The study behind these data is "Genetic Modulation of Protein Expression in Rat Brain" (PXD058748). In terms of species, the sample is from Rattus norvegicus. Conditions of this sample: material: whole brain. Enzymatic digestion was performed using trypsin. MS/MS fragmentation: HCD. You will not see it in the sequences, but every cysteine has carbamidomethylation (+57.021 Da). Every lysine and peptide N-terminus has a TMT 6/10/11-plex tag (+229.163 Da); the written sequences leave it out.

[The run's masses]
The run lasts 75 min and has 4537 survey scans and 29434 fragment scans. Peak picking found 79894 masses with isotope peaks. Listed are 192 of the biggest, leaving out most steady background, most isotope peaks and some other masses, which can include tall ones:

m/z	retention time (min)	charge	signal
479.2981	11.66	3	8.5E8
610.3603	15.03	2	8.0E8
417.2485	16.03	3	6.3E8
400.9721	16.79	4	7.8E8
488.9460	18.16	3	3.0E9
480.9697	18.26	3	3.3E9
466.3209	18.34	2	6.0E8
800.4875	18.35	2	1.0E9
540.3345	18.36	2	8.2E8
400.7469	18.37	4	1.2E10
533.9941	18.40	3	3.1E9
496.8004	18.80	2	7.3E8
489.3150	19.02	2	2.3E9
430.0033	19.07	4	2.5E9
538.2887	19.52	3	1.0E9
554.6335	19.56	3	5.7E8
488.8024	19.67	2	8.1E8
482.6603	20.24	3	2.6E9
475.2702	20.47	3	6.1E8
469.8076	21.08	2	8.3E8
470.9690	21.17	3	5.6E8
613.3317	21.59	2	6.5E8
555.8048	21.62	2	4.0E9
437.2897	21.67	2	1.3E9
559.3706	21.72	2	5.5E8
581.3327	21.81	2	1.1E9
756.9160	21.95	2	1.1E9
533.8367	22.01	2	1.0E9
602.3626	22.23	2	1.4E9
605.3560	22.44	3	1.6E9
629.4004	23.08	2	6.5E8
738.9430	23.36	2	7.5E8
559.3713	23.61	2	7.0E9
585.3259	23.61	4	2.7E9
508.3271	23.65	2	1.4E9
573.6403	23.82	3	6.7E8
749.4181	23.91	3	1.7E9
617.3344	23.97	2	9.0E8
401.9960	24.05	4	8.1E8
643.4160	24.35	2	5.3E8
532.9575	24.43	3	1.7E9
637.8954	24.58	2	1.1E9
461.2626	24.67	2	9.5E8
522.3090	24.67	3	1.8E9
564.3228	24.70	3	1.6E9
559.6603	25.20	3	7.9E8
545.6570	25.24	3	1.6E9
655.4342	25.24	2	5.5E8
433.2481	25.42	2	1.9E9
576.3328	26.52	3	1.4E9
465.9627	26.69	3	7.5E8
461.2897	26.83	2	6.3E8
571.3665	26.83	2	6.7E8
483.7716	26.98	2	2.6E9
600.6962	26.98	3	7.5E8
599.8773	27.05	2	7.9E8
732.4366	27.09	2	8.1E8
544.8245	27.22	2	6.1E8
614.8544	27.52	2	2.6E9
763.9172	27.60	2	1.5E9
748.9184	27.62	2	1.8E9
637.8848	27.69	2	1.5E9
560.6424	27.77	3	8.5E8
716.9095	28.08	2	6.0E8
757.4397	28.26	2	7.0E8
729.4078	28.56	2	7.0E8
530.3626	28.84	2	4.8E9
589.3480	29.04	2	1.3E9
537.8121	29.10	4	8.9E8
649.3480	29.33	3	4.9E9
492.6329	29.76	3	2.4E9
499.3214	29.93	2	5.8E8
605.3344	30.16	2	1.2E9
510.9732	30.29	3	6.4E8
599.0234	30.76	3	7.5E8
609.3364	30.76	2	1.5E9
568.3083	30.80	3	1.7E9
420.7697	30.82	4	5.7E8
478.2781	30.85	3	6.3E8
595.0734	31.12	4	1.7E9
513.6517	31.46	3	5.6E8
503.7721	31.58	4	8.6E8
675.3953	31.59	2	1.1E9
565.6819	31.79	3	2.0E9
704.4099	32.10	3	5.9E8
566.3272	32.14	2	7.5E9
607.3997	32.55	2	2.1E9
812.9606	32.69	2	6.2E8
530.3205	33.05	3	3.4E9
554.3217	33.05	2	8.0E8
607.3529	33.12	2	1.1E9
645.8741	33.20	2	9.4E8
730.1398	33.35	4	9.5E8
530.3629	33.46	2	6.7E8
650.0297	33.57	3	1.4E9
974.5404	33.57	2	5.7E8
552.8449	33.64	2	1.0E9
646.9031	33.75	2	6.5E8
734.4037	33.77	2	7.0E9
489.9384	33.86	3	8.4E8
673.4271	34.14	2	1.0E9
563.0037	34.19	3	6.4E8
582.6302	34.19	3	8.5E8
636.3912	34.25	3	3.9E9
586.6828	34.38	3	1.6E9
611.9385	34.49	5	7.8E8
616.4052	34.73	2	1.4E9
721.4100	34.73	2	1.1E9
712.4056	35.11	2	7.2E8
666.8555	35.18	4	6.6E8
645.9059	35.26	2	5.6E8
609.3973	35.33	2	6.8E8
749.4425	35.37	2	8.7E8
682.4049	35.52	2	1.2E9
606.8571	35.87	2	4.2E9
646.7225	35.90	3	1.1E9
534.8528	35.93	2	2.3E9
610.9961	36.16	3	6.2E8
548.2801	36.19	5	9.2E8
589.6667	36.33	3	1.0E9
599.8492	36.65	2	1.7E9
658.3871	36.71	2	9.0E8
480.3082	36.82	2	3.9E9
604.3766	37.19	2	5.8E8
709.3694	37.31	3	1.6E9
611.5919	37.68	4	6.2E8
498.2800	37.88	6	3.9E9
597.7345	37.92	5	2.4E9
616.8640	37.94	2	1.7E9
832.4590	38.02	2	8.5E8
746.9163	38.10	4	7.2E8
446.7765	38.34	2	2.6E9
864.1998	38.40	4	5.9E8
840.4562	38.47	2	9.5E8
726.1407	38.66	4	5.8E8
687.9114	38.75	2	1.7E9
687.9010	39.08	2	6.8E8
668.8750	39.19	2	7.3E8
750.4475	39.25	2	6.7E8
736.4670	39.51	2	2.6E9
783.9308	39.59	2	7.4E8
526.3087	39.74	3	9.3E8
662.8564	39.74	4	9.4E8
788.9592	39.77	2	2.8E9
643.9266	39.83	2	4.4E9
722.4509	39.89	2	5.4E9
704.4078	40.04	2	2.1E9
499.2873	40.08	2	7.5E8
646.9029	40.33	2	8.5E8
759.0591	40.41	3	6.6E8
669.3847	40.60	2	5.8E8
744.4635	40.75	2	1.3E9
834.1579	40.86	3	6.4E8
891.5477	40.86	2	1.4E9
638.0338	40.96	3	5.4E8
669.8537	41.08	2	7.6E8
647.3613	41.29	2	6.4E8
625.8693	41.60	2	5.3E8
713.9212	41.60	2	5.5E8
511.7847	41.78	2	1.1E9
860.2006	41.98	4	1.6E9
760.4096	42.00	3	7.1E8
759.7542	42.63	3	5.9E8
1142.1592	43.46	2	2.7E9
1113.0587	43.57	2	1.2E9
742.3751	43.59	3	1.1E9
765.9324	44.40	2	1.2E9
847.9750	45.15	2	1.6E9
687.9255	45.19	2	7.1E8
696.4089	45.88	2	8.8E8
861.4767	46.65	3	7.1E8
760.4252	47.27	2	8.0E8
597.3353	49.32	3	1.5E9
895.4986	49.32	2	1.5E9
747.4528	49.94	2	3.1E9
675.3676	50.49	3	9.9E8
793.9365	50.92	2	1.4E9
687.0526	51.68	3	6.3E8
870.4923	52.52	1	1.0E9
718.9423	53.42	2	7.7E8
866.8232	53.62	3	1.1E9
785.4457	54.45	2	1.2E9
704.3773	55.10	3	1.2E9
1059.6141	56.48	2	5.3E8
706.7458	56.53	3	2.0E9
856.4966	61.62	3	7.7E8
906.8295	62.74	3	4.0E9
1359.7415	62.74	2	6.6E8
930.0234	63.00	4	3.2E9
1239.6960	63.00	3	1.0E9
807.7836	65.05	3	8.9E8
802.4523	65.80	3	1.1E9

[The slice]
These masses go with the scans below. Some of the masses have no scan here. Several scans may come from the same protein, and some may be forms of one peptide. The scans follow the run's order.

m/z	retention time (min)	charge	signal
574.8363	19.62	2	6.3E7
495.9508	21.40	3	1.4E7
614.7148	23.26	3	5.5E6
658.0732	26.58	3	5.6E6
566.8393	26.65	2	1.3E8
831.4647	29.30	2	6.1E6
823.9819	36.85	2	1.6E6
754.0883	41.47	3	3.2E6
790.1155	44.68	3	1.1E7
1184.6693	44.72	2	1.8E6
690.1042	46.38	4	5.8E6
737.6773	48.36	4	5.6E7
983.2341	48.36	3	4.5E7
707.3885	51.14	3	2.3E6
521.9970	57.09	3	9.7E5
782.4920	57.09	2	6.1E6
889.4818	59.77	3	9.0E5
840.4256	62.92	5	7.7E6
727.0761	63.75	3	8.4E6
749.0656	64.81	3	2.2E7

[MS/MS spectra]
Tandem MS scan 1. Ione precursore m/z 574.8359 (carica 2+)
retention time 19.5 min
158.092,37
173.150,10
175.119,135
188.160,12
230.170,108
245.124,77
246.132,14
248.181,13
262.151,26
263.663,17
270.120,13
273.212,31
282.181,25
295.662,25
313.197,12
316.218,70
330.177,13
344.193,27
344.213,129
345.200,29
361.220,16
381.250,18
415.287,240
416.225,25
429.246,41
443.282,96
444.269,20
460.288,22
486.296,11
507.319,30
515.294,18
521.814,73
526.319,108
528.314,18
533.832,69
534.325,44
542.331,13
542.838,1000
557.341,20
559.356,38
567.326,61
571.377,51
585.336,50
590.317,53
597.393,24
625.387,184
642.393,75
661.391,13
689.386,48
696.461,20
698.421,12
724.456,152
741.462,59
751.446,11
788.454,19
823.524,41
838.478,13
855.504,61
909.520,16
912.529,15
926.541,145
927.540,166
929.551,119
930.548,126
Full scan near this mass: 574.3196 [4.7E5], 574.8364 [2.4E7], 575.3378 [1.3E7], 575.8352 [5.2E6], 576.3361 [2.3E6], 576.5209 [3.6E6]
Fragment ions:
y1-NH3	158.092
y1	175.119
cleaved tag	230.170
y2-NH3	245.124
y2	262.151
a1	316.218
y3-NH3	344.193
b1	344.213
y3	361.220
a2	415.287
b2	443.282
y4	460.288
b3-CH4SO	526.319
y5-NH3	542.331
p-CH4SO^2+	542.838
y5	559.356
b3	590.317
b4-CH4SO	625.387
y6-CH4SO	642.393
a4	661.391
b4	689.386
b5-CH4SO	724.456
y7-CH4SO	741.462
b5	788.454
b6-CH4SO	823.524
Top candidate: NVM(ox)VVVSR, very high, 99%

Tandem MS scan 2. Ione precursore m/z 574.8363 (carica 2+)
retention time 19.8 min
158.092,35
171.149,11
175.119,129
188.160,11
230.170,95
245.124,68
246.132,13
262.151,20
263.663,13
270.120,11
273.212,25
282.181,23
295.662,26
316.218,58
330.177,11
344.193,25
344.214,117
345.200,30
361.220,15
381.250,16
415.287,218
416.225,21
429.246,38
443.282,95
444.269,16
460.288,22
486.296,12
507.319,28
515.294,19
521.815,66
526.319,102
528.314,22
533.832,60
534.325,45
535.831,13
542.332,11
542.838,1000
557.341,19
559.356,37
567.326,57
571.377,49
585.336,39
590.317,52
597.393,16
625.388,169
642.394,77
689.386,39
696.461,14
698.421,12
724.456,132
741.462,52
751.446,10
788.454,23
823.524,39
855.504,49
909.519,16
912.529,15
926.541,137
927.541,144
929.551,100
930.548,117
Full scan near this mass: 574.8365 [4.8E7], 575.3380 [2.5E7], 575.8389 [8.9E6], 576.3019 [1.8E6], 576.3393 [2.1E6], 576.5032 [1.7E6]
Same precursor as scan 1 and at about the same time. Recurring here: that scan's b3, b4, b5, y1, y2, y3, y4 and y5.
Fragment ions:
y1-NH3	158.092
y1	175.119
cleaved tag	230.170
y2-NH3	245.124
y2	262.151
a1	316.218
y3-NH3	344.193
b1	344.214
y3	361.220
a2	415.287
b2	443.282
y4	460.288
b3-CH4SO	526.319
y5-NH3	542.332
p-CH4SO^2+	542.838
y5	559.356
b3	590.317
b4-CH4SO	625.388
y6-CH4SO	642.394
b4	689.386
b5-CH4SO	724.456
y7-CH4SO	741.462
b5	788.454
b6-CH4SO	823.524
Top candidate: NVM(ox)VVVSR, very high, 99%

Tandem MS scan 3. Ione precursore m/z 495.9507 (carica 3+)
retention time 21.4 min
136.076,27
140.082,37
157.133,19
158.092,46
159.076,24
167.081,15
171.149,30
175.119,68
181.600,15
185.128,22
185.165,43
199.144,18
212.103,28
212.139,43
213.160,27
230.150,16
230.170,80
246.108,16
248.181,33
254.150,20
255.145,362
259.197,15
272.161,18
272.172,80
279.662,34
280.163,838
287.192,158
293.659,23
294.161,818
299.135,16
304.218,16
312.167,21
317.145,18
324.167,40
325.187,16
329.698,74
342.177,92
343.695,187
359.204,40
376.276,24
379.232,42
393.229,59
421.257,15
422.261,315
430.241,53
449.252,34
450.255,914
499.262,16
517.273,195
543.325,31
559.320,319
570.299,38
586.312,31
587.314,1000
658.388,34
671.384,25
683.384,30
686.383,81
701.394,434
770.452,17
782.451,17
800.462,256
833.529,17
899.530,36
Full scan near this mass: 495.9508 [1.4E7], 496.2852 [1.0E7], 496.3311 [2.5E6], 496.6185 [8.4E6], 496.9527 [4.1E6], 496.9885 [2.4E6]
Fragment ions:
imm(Y)	136.076
int(LA-CO)	157.133
y1-NH3	158.092
int(AS)	159.076
int(VV-CO)	171.149
y1	175.119
int(LA)	185.128
int(VL-CO)	185.165
int(VV)	199.144
int(VL)	213.160
cleaved tag	230.170
int(SAS)	246.108
int(LAS-H2O)	254.150
y2-NH3	255.145
a1	259.197
int(LAS)	272.161
y2	272.172
b1	287.192
b3^2+	294.161
int(ASAS)	317.145
y3-NH3	342.177
b4^2+	343.695
y3	359.204
b5^2+	393.229
a2	422.261
y4	430.241
b2	450.255
y5-H2O	499.262
y5	517.273
a3	559.320
y6-H2O	570.299
b3	587.314
a4	658.388
y7-H2O	683.384
b4	686.383
y7	701.394
y8-H2O	782.451
y8	800.462
y9	899.530
Top candidate: GYHVVLASASPR, very high, 99%

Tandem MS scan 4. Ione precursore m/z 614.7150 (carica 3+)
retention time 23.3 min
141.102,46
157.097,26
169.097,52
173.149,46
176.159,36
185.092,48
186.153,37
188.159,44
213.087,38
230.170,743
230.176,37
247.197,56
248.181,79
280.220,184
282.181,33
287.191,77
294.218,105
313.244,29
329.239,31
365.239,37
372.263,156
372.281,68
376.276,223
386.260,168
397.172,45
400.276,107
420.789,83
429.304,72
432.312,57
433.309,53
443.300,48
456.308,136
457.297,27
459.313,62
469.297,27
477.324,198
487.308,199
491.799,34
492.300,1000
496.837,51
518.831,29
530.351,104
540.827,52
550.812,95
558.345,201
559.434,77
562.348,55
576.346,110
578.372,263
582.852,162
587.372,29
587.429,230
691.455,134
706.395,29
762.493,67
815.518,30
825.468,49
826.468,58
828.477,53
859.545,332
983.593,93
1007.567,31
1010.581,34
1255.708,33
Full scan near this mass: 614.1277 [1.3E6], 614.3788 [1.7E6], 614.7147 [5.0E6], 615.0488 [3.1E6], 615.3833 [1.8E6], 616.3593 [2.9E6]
Fragment ions:
int(PA-CO)	141.102
int(PS-CO)	157.097
int(PA)	169.097
int(PS)	185.092
int(PD)	213.087
cleaved tag	230.170
int(PAL)	282.181
b1^2+	294.218
y1	376.276
b3^2+	386.260
int(PSPD)	397.172
y2-H2O	459.313
y2	477.324
b5^2+	492.300
b6^2+	540.827
a1	559.434
b7^2+	576.346
y3	578.372
b1	587.429
y4	691.455
y5	762.493
y6	859.545
b5	983.593
y10	1255.708
Top candidate: KPSPDPALTTK, very high, 99%

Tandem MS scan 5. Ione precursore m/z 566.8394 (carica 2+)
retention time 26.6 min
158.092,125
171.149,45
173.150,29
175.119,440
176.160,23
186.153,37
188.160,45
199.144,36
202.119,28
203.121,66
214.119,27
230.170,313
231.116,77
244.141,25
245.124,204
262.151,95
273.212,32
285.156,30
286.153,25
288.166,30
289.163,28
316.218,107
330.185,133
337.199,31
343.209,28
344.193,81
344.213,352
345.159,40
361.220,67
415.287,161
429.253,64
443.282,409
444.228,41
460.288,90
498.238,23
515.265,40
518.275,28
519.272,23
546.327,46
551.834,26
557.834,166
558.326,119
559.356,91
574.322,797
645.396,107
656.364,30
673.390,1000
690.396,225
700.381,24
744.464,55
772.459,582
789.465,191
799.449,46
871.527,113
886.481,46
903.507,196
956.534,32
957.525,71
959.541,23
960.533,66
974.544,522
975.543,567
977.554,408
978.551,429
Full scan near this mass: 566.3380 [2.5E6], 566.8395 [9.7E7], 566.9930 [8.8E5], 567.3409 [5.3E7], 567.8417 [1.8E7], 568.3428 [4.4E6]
Relative to scan 1, this peptide measures about 15.99 Da lighter. Recurring here: scan 1's b1, b2, y1, y2, y3, y4 and y5. Shifted by that mass: scan 1's b3 to 574.322, b4 to 673.390, b5 to 772.459.
Fragment ions:
y1-NH3	158.092
int(VV-CO)	171.149
y1	175.119
int(VV)	199.144
int(VM-CO)	203.121
cleaved tag	230.170
int(VM)	231.116
y2-H2O	244.141
y2-NH3	245.124
y2	262.151
a1	316.218
int(VMV)	330.185
y3-H2O	343.209
y3-NH3	344.193
b1	344.213
y3	361.220
a2	415.287
int(VMVV)	429.253
b2	443.282
y4	460.288
a3	546.327
p-H2O^2+	557.834
p-NH3^2+	558.326
y5	559.356
b3	574.322
a4	645.396
b4-NH3	656.364
b4	673.390
y6	690.396
a5	744.464
b5	772.459
y7	789.465
b6	871.527
Top candidate: NVMVVVSR, very high, 99%

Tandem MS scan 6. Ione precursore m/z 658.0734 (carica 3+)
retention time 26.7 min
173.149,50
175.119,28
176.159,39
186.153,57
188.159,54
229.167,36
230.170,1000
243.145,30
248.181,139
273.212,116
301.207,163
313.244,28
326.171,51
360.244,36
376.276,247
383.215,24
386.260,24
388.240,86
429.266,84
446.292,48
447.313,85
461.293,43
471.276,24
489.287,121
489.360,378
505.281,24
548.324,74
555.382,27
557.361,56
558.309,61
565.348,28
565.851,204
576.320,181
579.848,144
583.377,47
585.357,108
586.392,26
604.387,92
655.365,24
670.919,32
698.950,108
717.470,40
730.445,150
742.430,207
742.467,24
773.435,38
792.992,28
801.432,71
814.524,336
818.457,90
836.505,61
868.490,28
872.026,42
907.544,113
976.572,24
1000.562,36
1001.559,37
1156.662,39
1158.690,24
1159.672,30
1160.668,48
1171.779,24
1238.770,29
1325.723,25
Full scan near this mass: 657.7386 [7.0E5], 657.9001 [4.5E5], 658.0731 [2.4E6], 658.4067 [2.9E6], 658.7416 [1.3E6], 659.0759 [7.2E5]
Fragment ions:
cleaved tag	230.170
a1	273.212
b1	301.207
int(PLD)	326.171
a2	360.244
y1	376.276
b2	388.240
a3	461.293
b3-H2O	471.276
b3	489.287
y2	489.360
a4	548.324
b4-H2O	558.309
b4	576.320
b7^2+	579.848
int(PQK)	583.377
y6^2+	586.392
y3	604.387
b5-H2O	655.365
y8^2+	698.950
y4	717.470
b10^2+	742.430
y9^2+	742.467
a6	773.435
y10^2+	792.992
b6	801.432
y5	814.524
y11^2+	836.505
b7	1158.690
y6	1171.779
Top candidate: ASTSPQKPLDLK, very high, 99%

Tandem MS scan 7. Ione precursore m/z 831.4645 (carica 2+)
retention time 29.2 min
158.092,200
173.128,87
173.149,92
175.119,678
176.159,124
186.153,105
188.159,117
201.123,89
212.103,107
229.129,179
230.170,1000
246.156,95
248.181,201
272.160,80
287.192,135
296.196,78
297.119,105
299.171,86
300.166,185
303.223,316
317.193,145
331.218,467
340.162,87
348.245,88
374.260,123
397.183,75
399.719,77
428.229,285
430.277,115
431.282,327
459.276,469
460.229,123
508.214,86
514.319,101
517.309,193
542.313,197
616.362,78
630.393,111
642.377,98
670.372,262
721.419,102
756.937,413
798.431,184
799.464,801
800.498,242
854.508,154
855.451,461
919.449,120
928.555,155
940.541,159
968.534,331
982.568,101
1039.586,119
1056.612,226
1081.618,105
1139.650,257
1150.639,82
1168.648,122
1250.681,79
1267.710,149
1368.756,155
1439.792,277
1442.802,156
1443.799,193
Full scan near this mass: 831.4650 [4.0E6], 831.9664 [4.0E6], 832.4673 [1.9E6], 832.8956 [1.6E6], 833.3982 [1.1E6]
Fragment ions:
y1-NH3	158.092
y1	175.119
y2-NH3	229.129
cleaved tag	230.170
y2	246.156
int(SIA)	272.160
int(QGL)	299.171
y3-NH3	300.166
a1	303.223
y3	317.193
b1	331.218
y4	430.277
a2	431.282
b2	459.276
y5	517.309
b3-CH4SO	542.313
y6	630.393
b4-CH4SO	670.372
b5-CH4SO	798.431
p-CH4SO^2+	799.464
y8	800.498
b6-CH4SO	855.451
b6	919.449
y9	928.555
b7-CH4SO	968.534
y10-NH3	1039.586
y10	1056.612
b8-CH4SO	1081.618
y11-CH4SO	1139.650
b9-CH4SO	1168.648
y12-CH4SO	1267.710
Top candidate: TQM(ox)QQGLISIAAR, very high, 99%

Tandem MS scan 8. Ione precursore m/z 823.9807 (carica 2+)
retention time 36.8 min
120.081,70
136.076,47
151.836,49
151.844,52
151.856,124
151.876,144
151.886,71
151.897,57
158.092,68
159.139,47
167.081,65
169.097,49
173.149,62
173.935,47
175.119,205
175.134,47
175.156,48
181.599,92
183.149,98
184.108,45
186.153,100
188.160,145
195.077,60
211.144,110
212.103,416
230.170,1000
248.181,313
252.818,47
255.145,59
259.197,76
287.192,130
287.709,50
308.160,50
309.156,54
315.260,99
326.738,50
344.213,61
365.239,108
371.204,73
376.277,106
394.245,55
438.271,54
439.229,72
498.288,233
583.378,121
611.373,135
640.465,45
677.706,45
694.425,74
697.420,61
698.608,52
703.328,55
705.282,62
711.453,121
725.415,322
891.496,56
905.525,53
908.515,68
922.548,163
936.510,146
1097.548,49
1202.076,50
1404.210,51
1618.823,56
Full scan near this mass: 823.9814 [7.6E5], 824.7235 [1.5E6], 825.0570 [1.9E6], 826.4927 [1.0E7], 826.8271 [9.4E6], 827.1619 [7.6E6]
Fragment ions:
y1-NH3	158.092
y1	175.119
cleaved tag	230.170
a1	259.197
b1	287.192
int(PNP)	309.156
y3-NH3	371.204
int(NPLI)	438.271
int(PNLN)	439.229
b3	498.288
a4	583.378
b4	611.373
y6-NH3	694.425
a5	697.420
y6	711.453
b5	725.415
y8-NH3	905.525
a7	908.515
y8	922.548
b7	936.510
Top candidate: GPNLNPNPLINVR, very high, 99%

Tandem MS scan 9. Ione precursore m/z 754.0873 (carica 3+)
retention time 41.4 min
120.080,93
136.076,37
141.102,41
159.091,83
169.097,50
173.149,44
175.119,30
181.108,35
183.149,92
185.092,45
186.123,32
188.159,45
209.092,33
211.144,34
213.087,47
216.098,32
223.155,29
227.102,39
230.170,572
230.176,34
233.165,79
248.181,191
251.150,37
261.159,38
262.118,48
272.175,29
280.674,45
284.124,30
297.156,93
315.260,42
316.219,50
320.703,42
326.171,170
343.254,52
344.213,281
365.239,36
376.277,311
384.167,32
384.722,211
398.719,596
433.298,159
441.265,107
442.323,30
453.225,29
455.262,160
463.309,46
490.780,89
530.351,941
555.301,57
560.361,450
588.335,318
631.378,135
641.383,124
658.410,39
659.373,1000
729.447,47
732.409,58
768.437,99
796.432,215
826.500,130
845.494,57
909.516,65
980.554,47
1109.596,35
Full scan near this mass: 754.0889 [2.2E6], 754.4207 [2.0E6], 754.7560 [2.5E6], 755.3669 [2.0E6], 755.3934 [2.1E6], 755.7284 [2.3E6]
Fragment ions:
imm(F)	120.080
int(PA-CO)	141.102
int(PA)	169.097
int(PL-CO)	183.149
int(DP-CO)	185.092
int(EP-H2O)	209.092
int(PL)	211.144
int(DP)	213.087
int(HL-CO)	223.155
int(EP)	227.102
cleaved tag	230.170
int(HL)	251.150
int(DPA)	284.124
int(PAQ)	297.156
a1	316.219
int(PLD)	326.171
b1	344.213
y1	376.277
b5^2+	398.719
y2	433.298
b2	441.265
int(PFAH)	453.225
b6^2+	455.262
b7^2+	490.780
y3	530.351
b8^2+	555.301
b3	588.335
a4	631.378
y4-NH3	641.383
y4	658.410
b4	659.373
y5	729.447
a5	768.437
b5	796.432
y6	826.500
b6	909.516
b7	980.554
b8	1109.596
Top candidate: NPFAHLAEPLDPAQPGK, very high, 99%

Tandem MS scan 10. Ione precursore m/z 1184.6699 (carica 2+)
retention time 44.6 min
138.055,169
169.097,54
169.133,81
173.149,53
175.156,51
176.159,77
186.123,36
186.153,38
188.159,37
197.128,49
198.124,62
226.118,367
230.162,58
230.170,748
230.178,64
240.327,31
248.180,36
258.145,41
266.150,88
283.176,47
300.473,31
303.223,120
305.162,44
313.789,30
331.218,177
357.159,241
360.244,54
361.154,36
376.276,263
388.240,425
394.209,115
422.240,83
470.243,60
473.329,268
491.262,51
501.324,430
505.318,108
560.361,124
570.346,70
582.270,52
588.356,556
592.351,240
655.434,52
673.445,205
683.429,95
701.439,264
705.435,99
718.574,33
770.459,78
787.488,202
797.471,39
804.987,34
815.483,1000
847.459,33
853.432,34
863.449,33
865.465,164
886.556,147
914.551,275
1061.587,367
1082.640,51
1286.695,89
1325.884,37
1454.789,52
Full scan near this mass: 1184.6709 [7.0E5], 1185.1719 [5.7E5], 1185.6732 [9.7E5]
Fragment ions:
int(PA)	169.097
int(VP-CO)	169.133
int(VP)	197.128
int(PQ-CO)	198.124
int(PQ)	226.118
cleaved tag	230.170
int(GIS)	258.145
int(PAP)	266.150
a1	303.223
b1	331.218
int(PVC)	357.159
a2	360.244
int(CIS)	361.154
y1	376.276
b2	388.240
int(PAPQ)	394.209
int(PQPV)	422.240
int(PVCI)	470.243
a3	473.329
int(PAPQP)	491.262
b3	501.324
y2	505.318
a4	560.361
b4-H2O	570.346
int(PQPVC)	582.270
b4	588.356
y3	592.351
a5	673.445
b5-H2O	683.429
b5	701.439
y4	705.435
a6	787.488
b6-H2O	797.471
b6	815.483
y5-H2O	847.459
y5	865.465
a7	886.556
b7	914.551
y7	1061.587
b9	1082.640
y9	1286.695
y11	1454.789
Top candidate: TGISLNVPAPQPVCISEK, very high, 99%

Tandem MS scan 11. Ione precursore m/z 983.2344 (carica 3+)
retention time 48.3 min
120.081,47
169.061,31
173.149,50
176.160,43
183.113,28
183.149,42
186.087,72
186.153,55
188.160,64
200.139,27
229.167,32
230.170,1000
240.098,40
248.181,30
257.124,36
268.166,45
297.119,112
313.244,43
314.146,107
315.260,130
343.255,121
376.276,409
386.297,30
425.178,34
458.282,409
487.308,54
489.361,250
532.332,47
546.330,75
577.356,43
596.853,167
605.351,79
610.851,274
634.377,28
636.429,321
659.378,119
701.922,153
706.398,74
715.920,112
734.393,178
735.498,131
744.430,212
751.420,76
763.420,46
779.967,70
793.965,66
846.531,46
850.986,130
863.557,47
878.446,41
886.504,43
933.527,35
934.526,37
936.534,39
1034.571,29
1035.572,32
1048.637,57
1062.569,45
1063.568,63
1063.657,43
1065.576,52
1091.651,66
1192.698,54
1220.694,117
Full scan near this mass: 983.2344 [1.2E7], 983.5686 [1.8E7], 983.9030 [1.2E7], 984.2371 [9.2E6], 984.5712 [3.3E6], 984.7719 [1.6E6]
Fragment ions:
imm(F)	120.081
int(NA)	186.087
cleaved tag	230.170
int(QQ)	257.124
int(PLG)	268.166
int(NAQ)	314.146
a1	315.260
b1	343.255
y1	376.276
b2	458.282
int(EK)	487.308
y2	489.361
b5^2+	546.330
a3	577.356
b3	605.351
b6^2+	610.851
int(FEK)	634.377
y3	636.429
b7^2+	659.378
a4	706.398
b8^2+	715.920
b4	734.393
y4	735.498
b9^2+	744.430
int(FEKE)	763.420
b10^2+	793.965
y5-NH3	846.531
b11^2+	850.986
y5	863.557
b12^2+	886.504
b15-NH3^2+	1034.571
y7	1048.637
a5	1063.657
b5	1091.651
a6	1192.698
b6	1220.694
Top candidate: IDFEKEPLGVNAQGQQVFLK, very high, 99%

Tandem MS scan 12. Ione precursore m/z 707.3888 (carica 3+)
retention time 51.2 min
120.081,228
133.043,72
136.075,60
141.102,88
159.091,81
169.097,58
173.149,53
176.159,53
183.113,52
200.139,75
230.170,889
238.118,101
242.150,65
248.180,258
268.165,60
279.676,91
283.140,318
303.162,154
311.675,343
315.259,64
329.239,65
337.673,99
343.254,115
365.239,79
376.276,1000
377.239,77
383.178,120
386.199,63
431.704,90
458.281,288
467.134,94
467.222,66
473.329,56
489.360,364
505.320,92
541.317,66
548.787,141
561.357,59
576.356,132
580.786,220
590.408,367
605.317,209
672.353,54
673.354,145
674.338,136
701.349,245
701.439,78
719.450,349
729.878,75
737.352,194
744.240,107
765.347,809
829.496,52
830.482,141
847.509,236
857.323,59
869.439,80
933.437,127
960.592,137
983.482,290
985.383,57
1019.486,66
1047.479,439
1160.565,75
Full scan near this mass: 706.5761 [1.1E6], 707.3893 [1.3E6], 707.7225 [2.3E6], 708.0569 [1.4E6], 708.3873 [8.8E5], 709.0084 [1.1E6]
Fragment ions:
imm(C(cam))	133.043
int(PA-CO)	141.102
int(PA)	169.097
cleaved tag	230.170
int(LQ)	242.150
int(PAN)	283.140
a1	315.259
b1	343.254
y1	376.276
b2	458.281
y2	489.360
b3-CH4SO	541.317
y3	590.408
b3	605.317
b4-CH4SO	701.349
y4-H2O	701.439
y4	719.450
a4	737.352
b4	765.347
y5-H2O	829.496
y5-NH3	830.482
y5	847.509
b6-CH4SO	869.439
b6	933.437
y6	960.592
b7-CH4SO	983.482
a7	1019.486
b7	1047.479
b8	1160.565
Top candidate: IDM(ox)CPANILQETLK, very high, 99%

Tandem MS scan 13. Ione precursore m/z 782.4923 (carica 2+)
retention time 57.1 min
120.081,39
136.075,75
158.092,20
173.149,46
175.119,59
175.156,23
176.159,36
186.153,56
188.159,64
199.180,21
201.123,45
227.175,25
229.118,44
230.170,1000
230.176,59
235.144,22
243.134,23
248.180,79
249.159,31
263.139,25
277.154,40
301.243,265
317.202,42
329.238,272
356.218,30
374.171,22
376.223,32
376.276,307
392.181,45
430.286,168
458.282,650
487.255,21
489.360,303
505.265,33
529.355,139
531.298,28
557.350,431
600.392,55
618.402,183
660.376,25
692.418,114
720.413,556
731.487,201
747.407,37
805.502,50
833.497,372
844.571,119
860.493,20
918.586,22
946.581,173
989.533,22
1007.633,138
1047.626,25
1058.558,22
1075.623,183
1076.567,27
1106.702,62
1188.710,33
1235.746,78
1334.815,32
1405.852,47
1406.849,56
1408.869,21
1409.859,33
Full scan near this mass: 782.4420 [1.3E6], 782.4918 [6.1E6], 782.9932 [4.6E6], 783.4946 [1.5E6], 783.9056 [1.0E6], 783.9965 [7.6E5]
Fragment ions:
imm(Y)	136.075
int(LL-CO)	199.180
int(EV-CO)	201.123
int(LL)	227.175
int(EV)	229.118
cleaved tag	230.170
int(VY-CO)	235.144
int(LE)	243.134
int(YL-CO)	249.159
int(VY)	263.139
int(YL)	277.154
a1	301.243
b1	329.238
int(LLE)	356.218
int(EVY-H2O)	374.171
int(VYL)	376.223
y1	376.276
int(EVY)	392.181
a2	430.286
b2	458.282
y2	489.360
int(EVYL)	505.265
a3	529.355
b3	557.350
y3-H2O	600.392
y3	618.402
a4	692.418
b4	720.413
y4	731.487
a5	805.502
b5	833.497
y5	844.571
a6	918.586
b6	946.581
y6	1007.633
a7	1047.626
b7	1075.623
y7	1106.702
b8	1188.710
y8	1235.746
Top candidate: VEVYLLELK, very high, 99%

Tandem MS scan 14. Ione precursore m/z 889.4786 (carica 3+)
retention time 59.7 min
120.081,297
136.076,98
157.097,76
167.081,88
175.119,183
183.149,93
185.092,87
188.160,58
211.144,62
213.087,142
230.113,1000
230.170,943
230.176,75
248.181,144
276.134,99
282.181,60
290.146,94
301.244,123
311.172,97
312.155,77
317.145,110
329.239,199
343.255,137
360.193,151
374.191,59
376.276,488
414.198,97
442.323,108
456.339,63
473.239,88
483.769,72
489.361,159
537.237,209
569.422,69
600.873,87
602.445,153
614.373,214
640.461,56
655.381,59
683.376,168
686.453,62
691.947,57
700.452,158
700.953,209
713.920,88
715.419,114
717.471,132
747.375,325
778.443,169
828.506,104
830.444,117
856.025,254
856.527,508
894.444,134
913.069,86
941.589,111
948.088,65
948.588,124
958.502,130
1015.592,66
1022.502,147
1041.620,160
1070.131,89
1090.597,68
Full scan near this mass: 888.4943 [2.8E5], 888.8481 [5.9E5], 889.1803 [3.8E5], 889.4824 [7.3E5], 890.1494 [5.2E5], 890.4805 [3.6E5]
Fragment ions:
imm(F)	120.081
cleaved tag	230.170
y1	376.276
int(GENL)	414.198
b2-CH4SO	473.239
y2	489.361
b2	537.237
y3	602.445
b4-CH4SO	683.376
y4-NH3	700.452
y4	717.471
b4	747.375
b5-CH4SO	830.444
b5	894.444
b6-CH4SO	958.502
b6	1022.502
Top candidate: M(ox)CPIFQISNVTGENLDLLK, high, 90%

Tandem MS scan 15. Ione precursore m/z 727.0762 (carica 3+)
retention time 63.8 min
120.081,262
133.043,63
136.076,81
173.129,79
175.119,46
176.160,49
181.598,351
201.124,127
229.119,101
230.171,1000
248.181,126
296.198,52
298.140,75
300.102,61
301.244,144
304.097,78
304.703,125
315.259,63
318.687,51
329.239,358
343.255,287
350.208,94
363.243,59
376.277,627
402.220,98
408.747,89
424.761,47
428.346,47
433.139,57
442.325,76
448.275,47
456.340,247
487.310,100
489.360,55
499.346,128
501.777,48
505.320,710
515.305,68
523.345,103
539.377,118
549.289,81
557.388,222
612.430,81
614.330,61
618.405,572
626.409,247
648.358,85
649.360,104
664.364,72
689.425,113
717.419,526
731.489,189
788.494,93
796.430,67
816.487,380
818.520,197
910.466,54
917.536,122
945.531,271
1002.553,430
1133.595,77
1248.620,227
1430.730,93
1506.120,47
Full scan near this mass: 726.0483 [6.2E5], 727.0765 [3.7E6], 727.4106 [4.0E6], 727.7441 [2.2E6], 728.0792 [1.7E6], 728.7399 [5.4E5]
Fragment ions:
imm(C(cam))	133.043
int(LS-CO)	173.129
int(LS)	201.124
int(VE)	229.119
cleaved tag	230.171
int(GMD)	304.097
a1	315.259
b1	343.255
y1	376.277
a2	428.346
int(EGMD)	433.139
b2	456.340
y2-H2O	487.310
y2	505.320
y7-NH3^2+	515.305
b3-H2O	539.377
b3	557.388
y3	618.405
a4	689.425
b4	717.419
y4	731.489
a5	788.494
b5	816.487
y5	818.520
a6	917.536
b6	945.531
b7	1002.553
b8	1133.595
b9	1248.620
b11-H2O	1430.730
Top candidate: LLTCVEGMDLSLLEK, very high, 99%

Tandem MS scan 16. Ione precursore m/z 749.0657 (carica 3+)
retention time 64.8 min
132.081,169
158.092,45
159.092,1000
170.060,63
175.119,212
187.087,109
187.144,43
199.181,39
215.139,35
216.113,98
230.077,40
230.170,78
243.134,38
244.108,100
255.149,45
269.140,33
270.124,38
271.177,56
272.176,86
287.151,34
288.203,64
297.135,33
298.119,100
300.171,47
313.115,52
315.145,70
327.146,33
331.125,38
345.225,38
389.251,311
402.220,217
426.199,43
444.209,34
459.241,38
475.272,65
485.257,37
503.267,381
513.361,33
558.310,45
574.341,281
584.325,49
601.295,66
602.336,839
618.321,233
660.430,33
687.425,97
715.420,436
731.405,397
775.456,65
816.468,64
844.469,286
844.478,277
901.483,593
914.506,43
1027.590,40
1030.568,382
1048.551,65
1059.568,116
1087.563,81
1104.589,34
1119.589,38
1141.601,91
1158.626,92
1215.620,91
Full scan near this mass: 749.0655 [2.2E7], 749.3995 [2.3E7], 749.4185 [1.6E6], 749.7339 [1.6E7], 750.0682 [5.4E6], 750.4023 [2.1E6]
Fragment ions:
y1-NH3	158.092
imm(W)	159.092
y1	175.119
int(TL-CO)	187.144
int(TL)	215.139
int(GW-CO)	216.113
int(ND)	230.077
cleaved tag	230.170
int(IE)	243.134
int(GW)	244.108
y2-NH3	271.177
int(WL-CO)	272.176
int(WQ-CO)	287.151
y2	288.203
int(WL)	300.171
int(NDT-H2O)	313.115
int(WQ)	315.145
int(NDT)	331.125
y3	389.251
b2	402.220
int(INDT)	444.209
a3	475.272
b3-H2O	485.257
b3	503.267
a4	574.341
b4-H2O	584.325
y5-NH3	601.295
b4	602.336
y5	618.321
a5	687.425
b5	715.420
y6	731.405
a6	816.468
b6	844.469
b7	901.483
y8	1030.568
a8	1059.568
b8	1087.563
y9-NH3	1141.601
y9	1158.626
b9	1215.620
Top candidate: GDTVIEGWQWLINDTLR, very high, 99%

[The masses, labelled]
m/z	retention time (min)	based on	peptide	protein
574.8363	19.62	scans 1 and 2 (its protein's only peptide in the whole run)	NVM(ox)VVVSR	Impact (rests on one peptide)
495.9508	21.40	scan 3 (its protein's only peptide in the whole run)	GYHVVLASASPR	Asmtl (rests on one peptide)
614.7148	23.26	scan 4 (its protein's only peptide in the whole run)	KPSPDPALTTK	Celsr2 (rests on one peptide)
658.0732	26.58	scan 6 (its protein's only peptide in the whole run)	ASTSPQKPLDLK	Ncor2 (rests on one peptide)
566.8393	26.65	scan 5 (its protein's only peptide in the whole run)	NVMVVVSR	Impact (rests on one peptide)
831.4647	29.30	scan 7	TQM(ox)QQGLISIAAR	Ralgapa1
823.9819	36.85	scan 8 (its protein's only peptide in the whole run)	GPNLNPNPLINVR	Tmem259 (rests on one peptide)
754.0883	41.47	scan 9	NPFAHLAEPLDPAQPGK	Aco1
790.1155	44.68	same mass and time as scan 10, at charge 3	TGISLNVPAPQPVCISEK	Ralgapa1
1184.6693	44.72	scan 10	TGISLNVPAPQPVCISEK	Ralgapa1
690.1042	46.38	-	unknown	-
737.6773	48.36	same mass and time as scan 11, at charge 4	IDFEKEPLGVNAQGQQVFLK	Aco1
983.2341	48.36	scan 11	IDFEKEPLGVNAQGQQVFLK	Aco1
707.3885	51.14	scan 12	IDM(ox)CPANILQETLK	Gtpbp1
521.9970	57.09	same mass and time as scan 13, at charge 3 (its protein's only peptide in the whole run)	VEVYLLELK	Usp4 (rests on one peptide)
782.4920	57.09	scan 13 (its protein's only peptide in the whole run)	VEVYLLELK	Usp4 (rests on one peptide)
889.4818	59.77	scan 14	M(ox)CPIFQISNVTGENLDLLK	Gtpbp1
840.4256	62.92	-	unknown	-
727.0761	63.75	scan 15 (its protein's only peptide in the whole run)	LLTCVEGMDLSLLEK	Ten1 (rests on one peptide)
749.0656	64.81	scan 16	GDTVIEGWQWLINDTLR	Tbcd

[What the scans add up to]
- Scans 7 and 10: 2 peptides of Ral GTPase-activating protein subunit alpha-1 (Ralgapa1, O55007). These scans cover residues 1494-1506 and 1698-1715 of its 2035 residues.
- Scans 9 and 11: 2 peptides of Cytoplasmic aconitate hydratase (Aco1, Q63270). These scans cover residues 3-19 and 568-587 of its 889 residues.
- Scans 12 and 14: 2 peptides of GTP-binding protein 1 (Gtpbp1, D2XV59). These scans cover residues 310-323 and 359-377 of its 669 residues.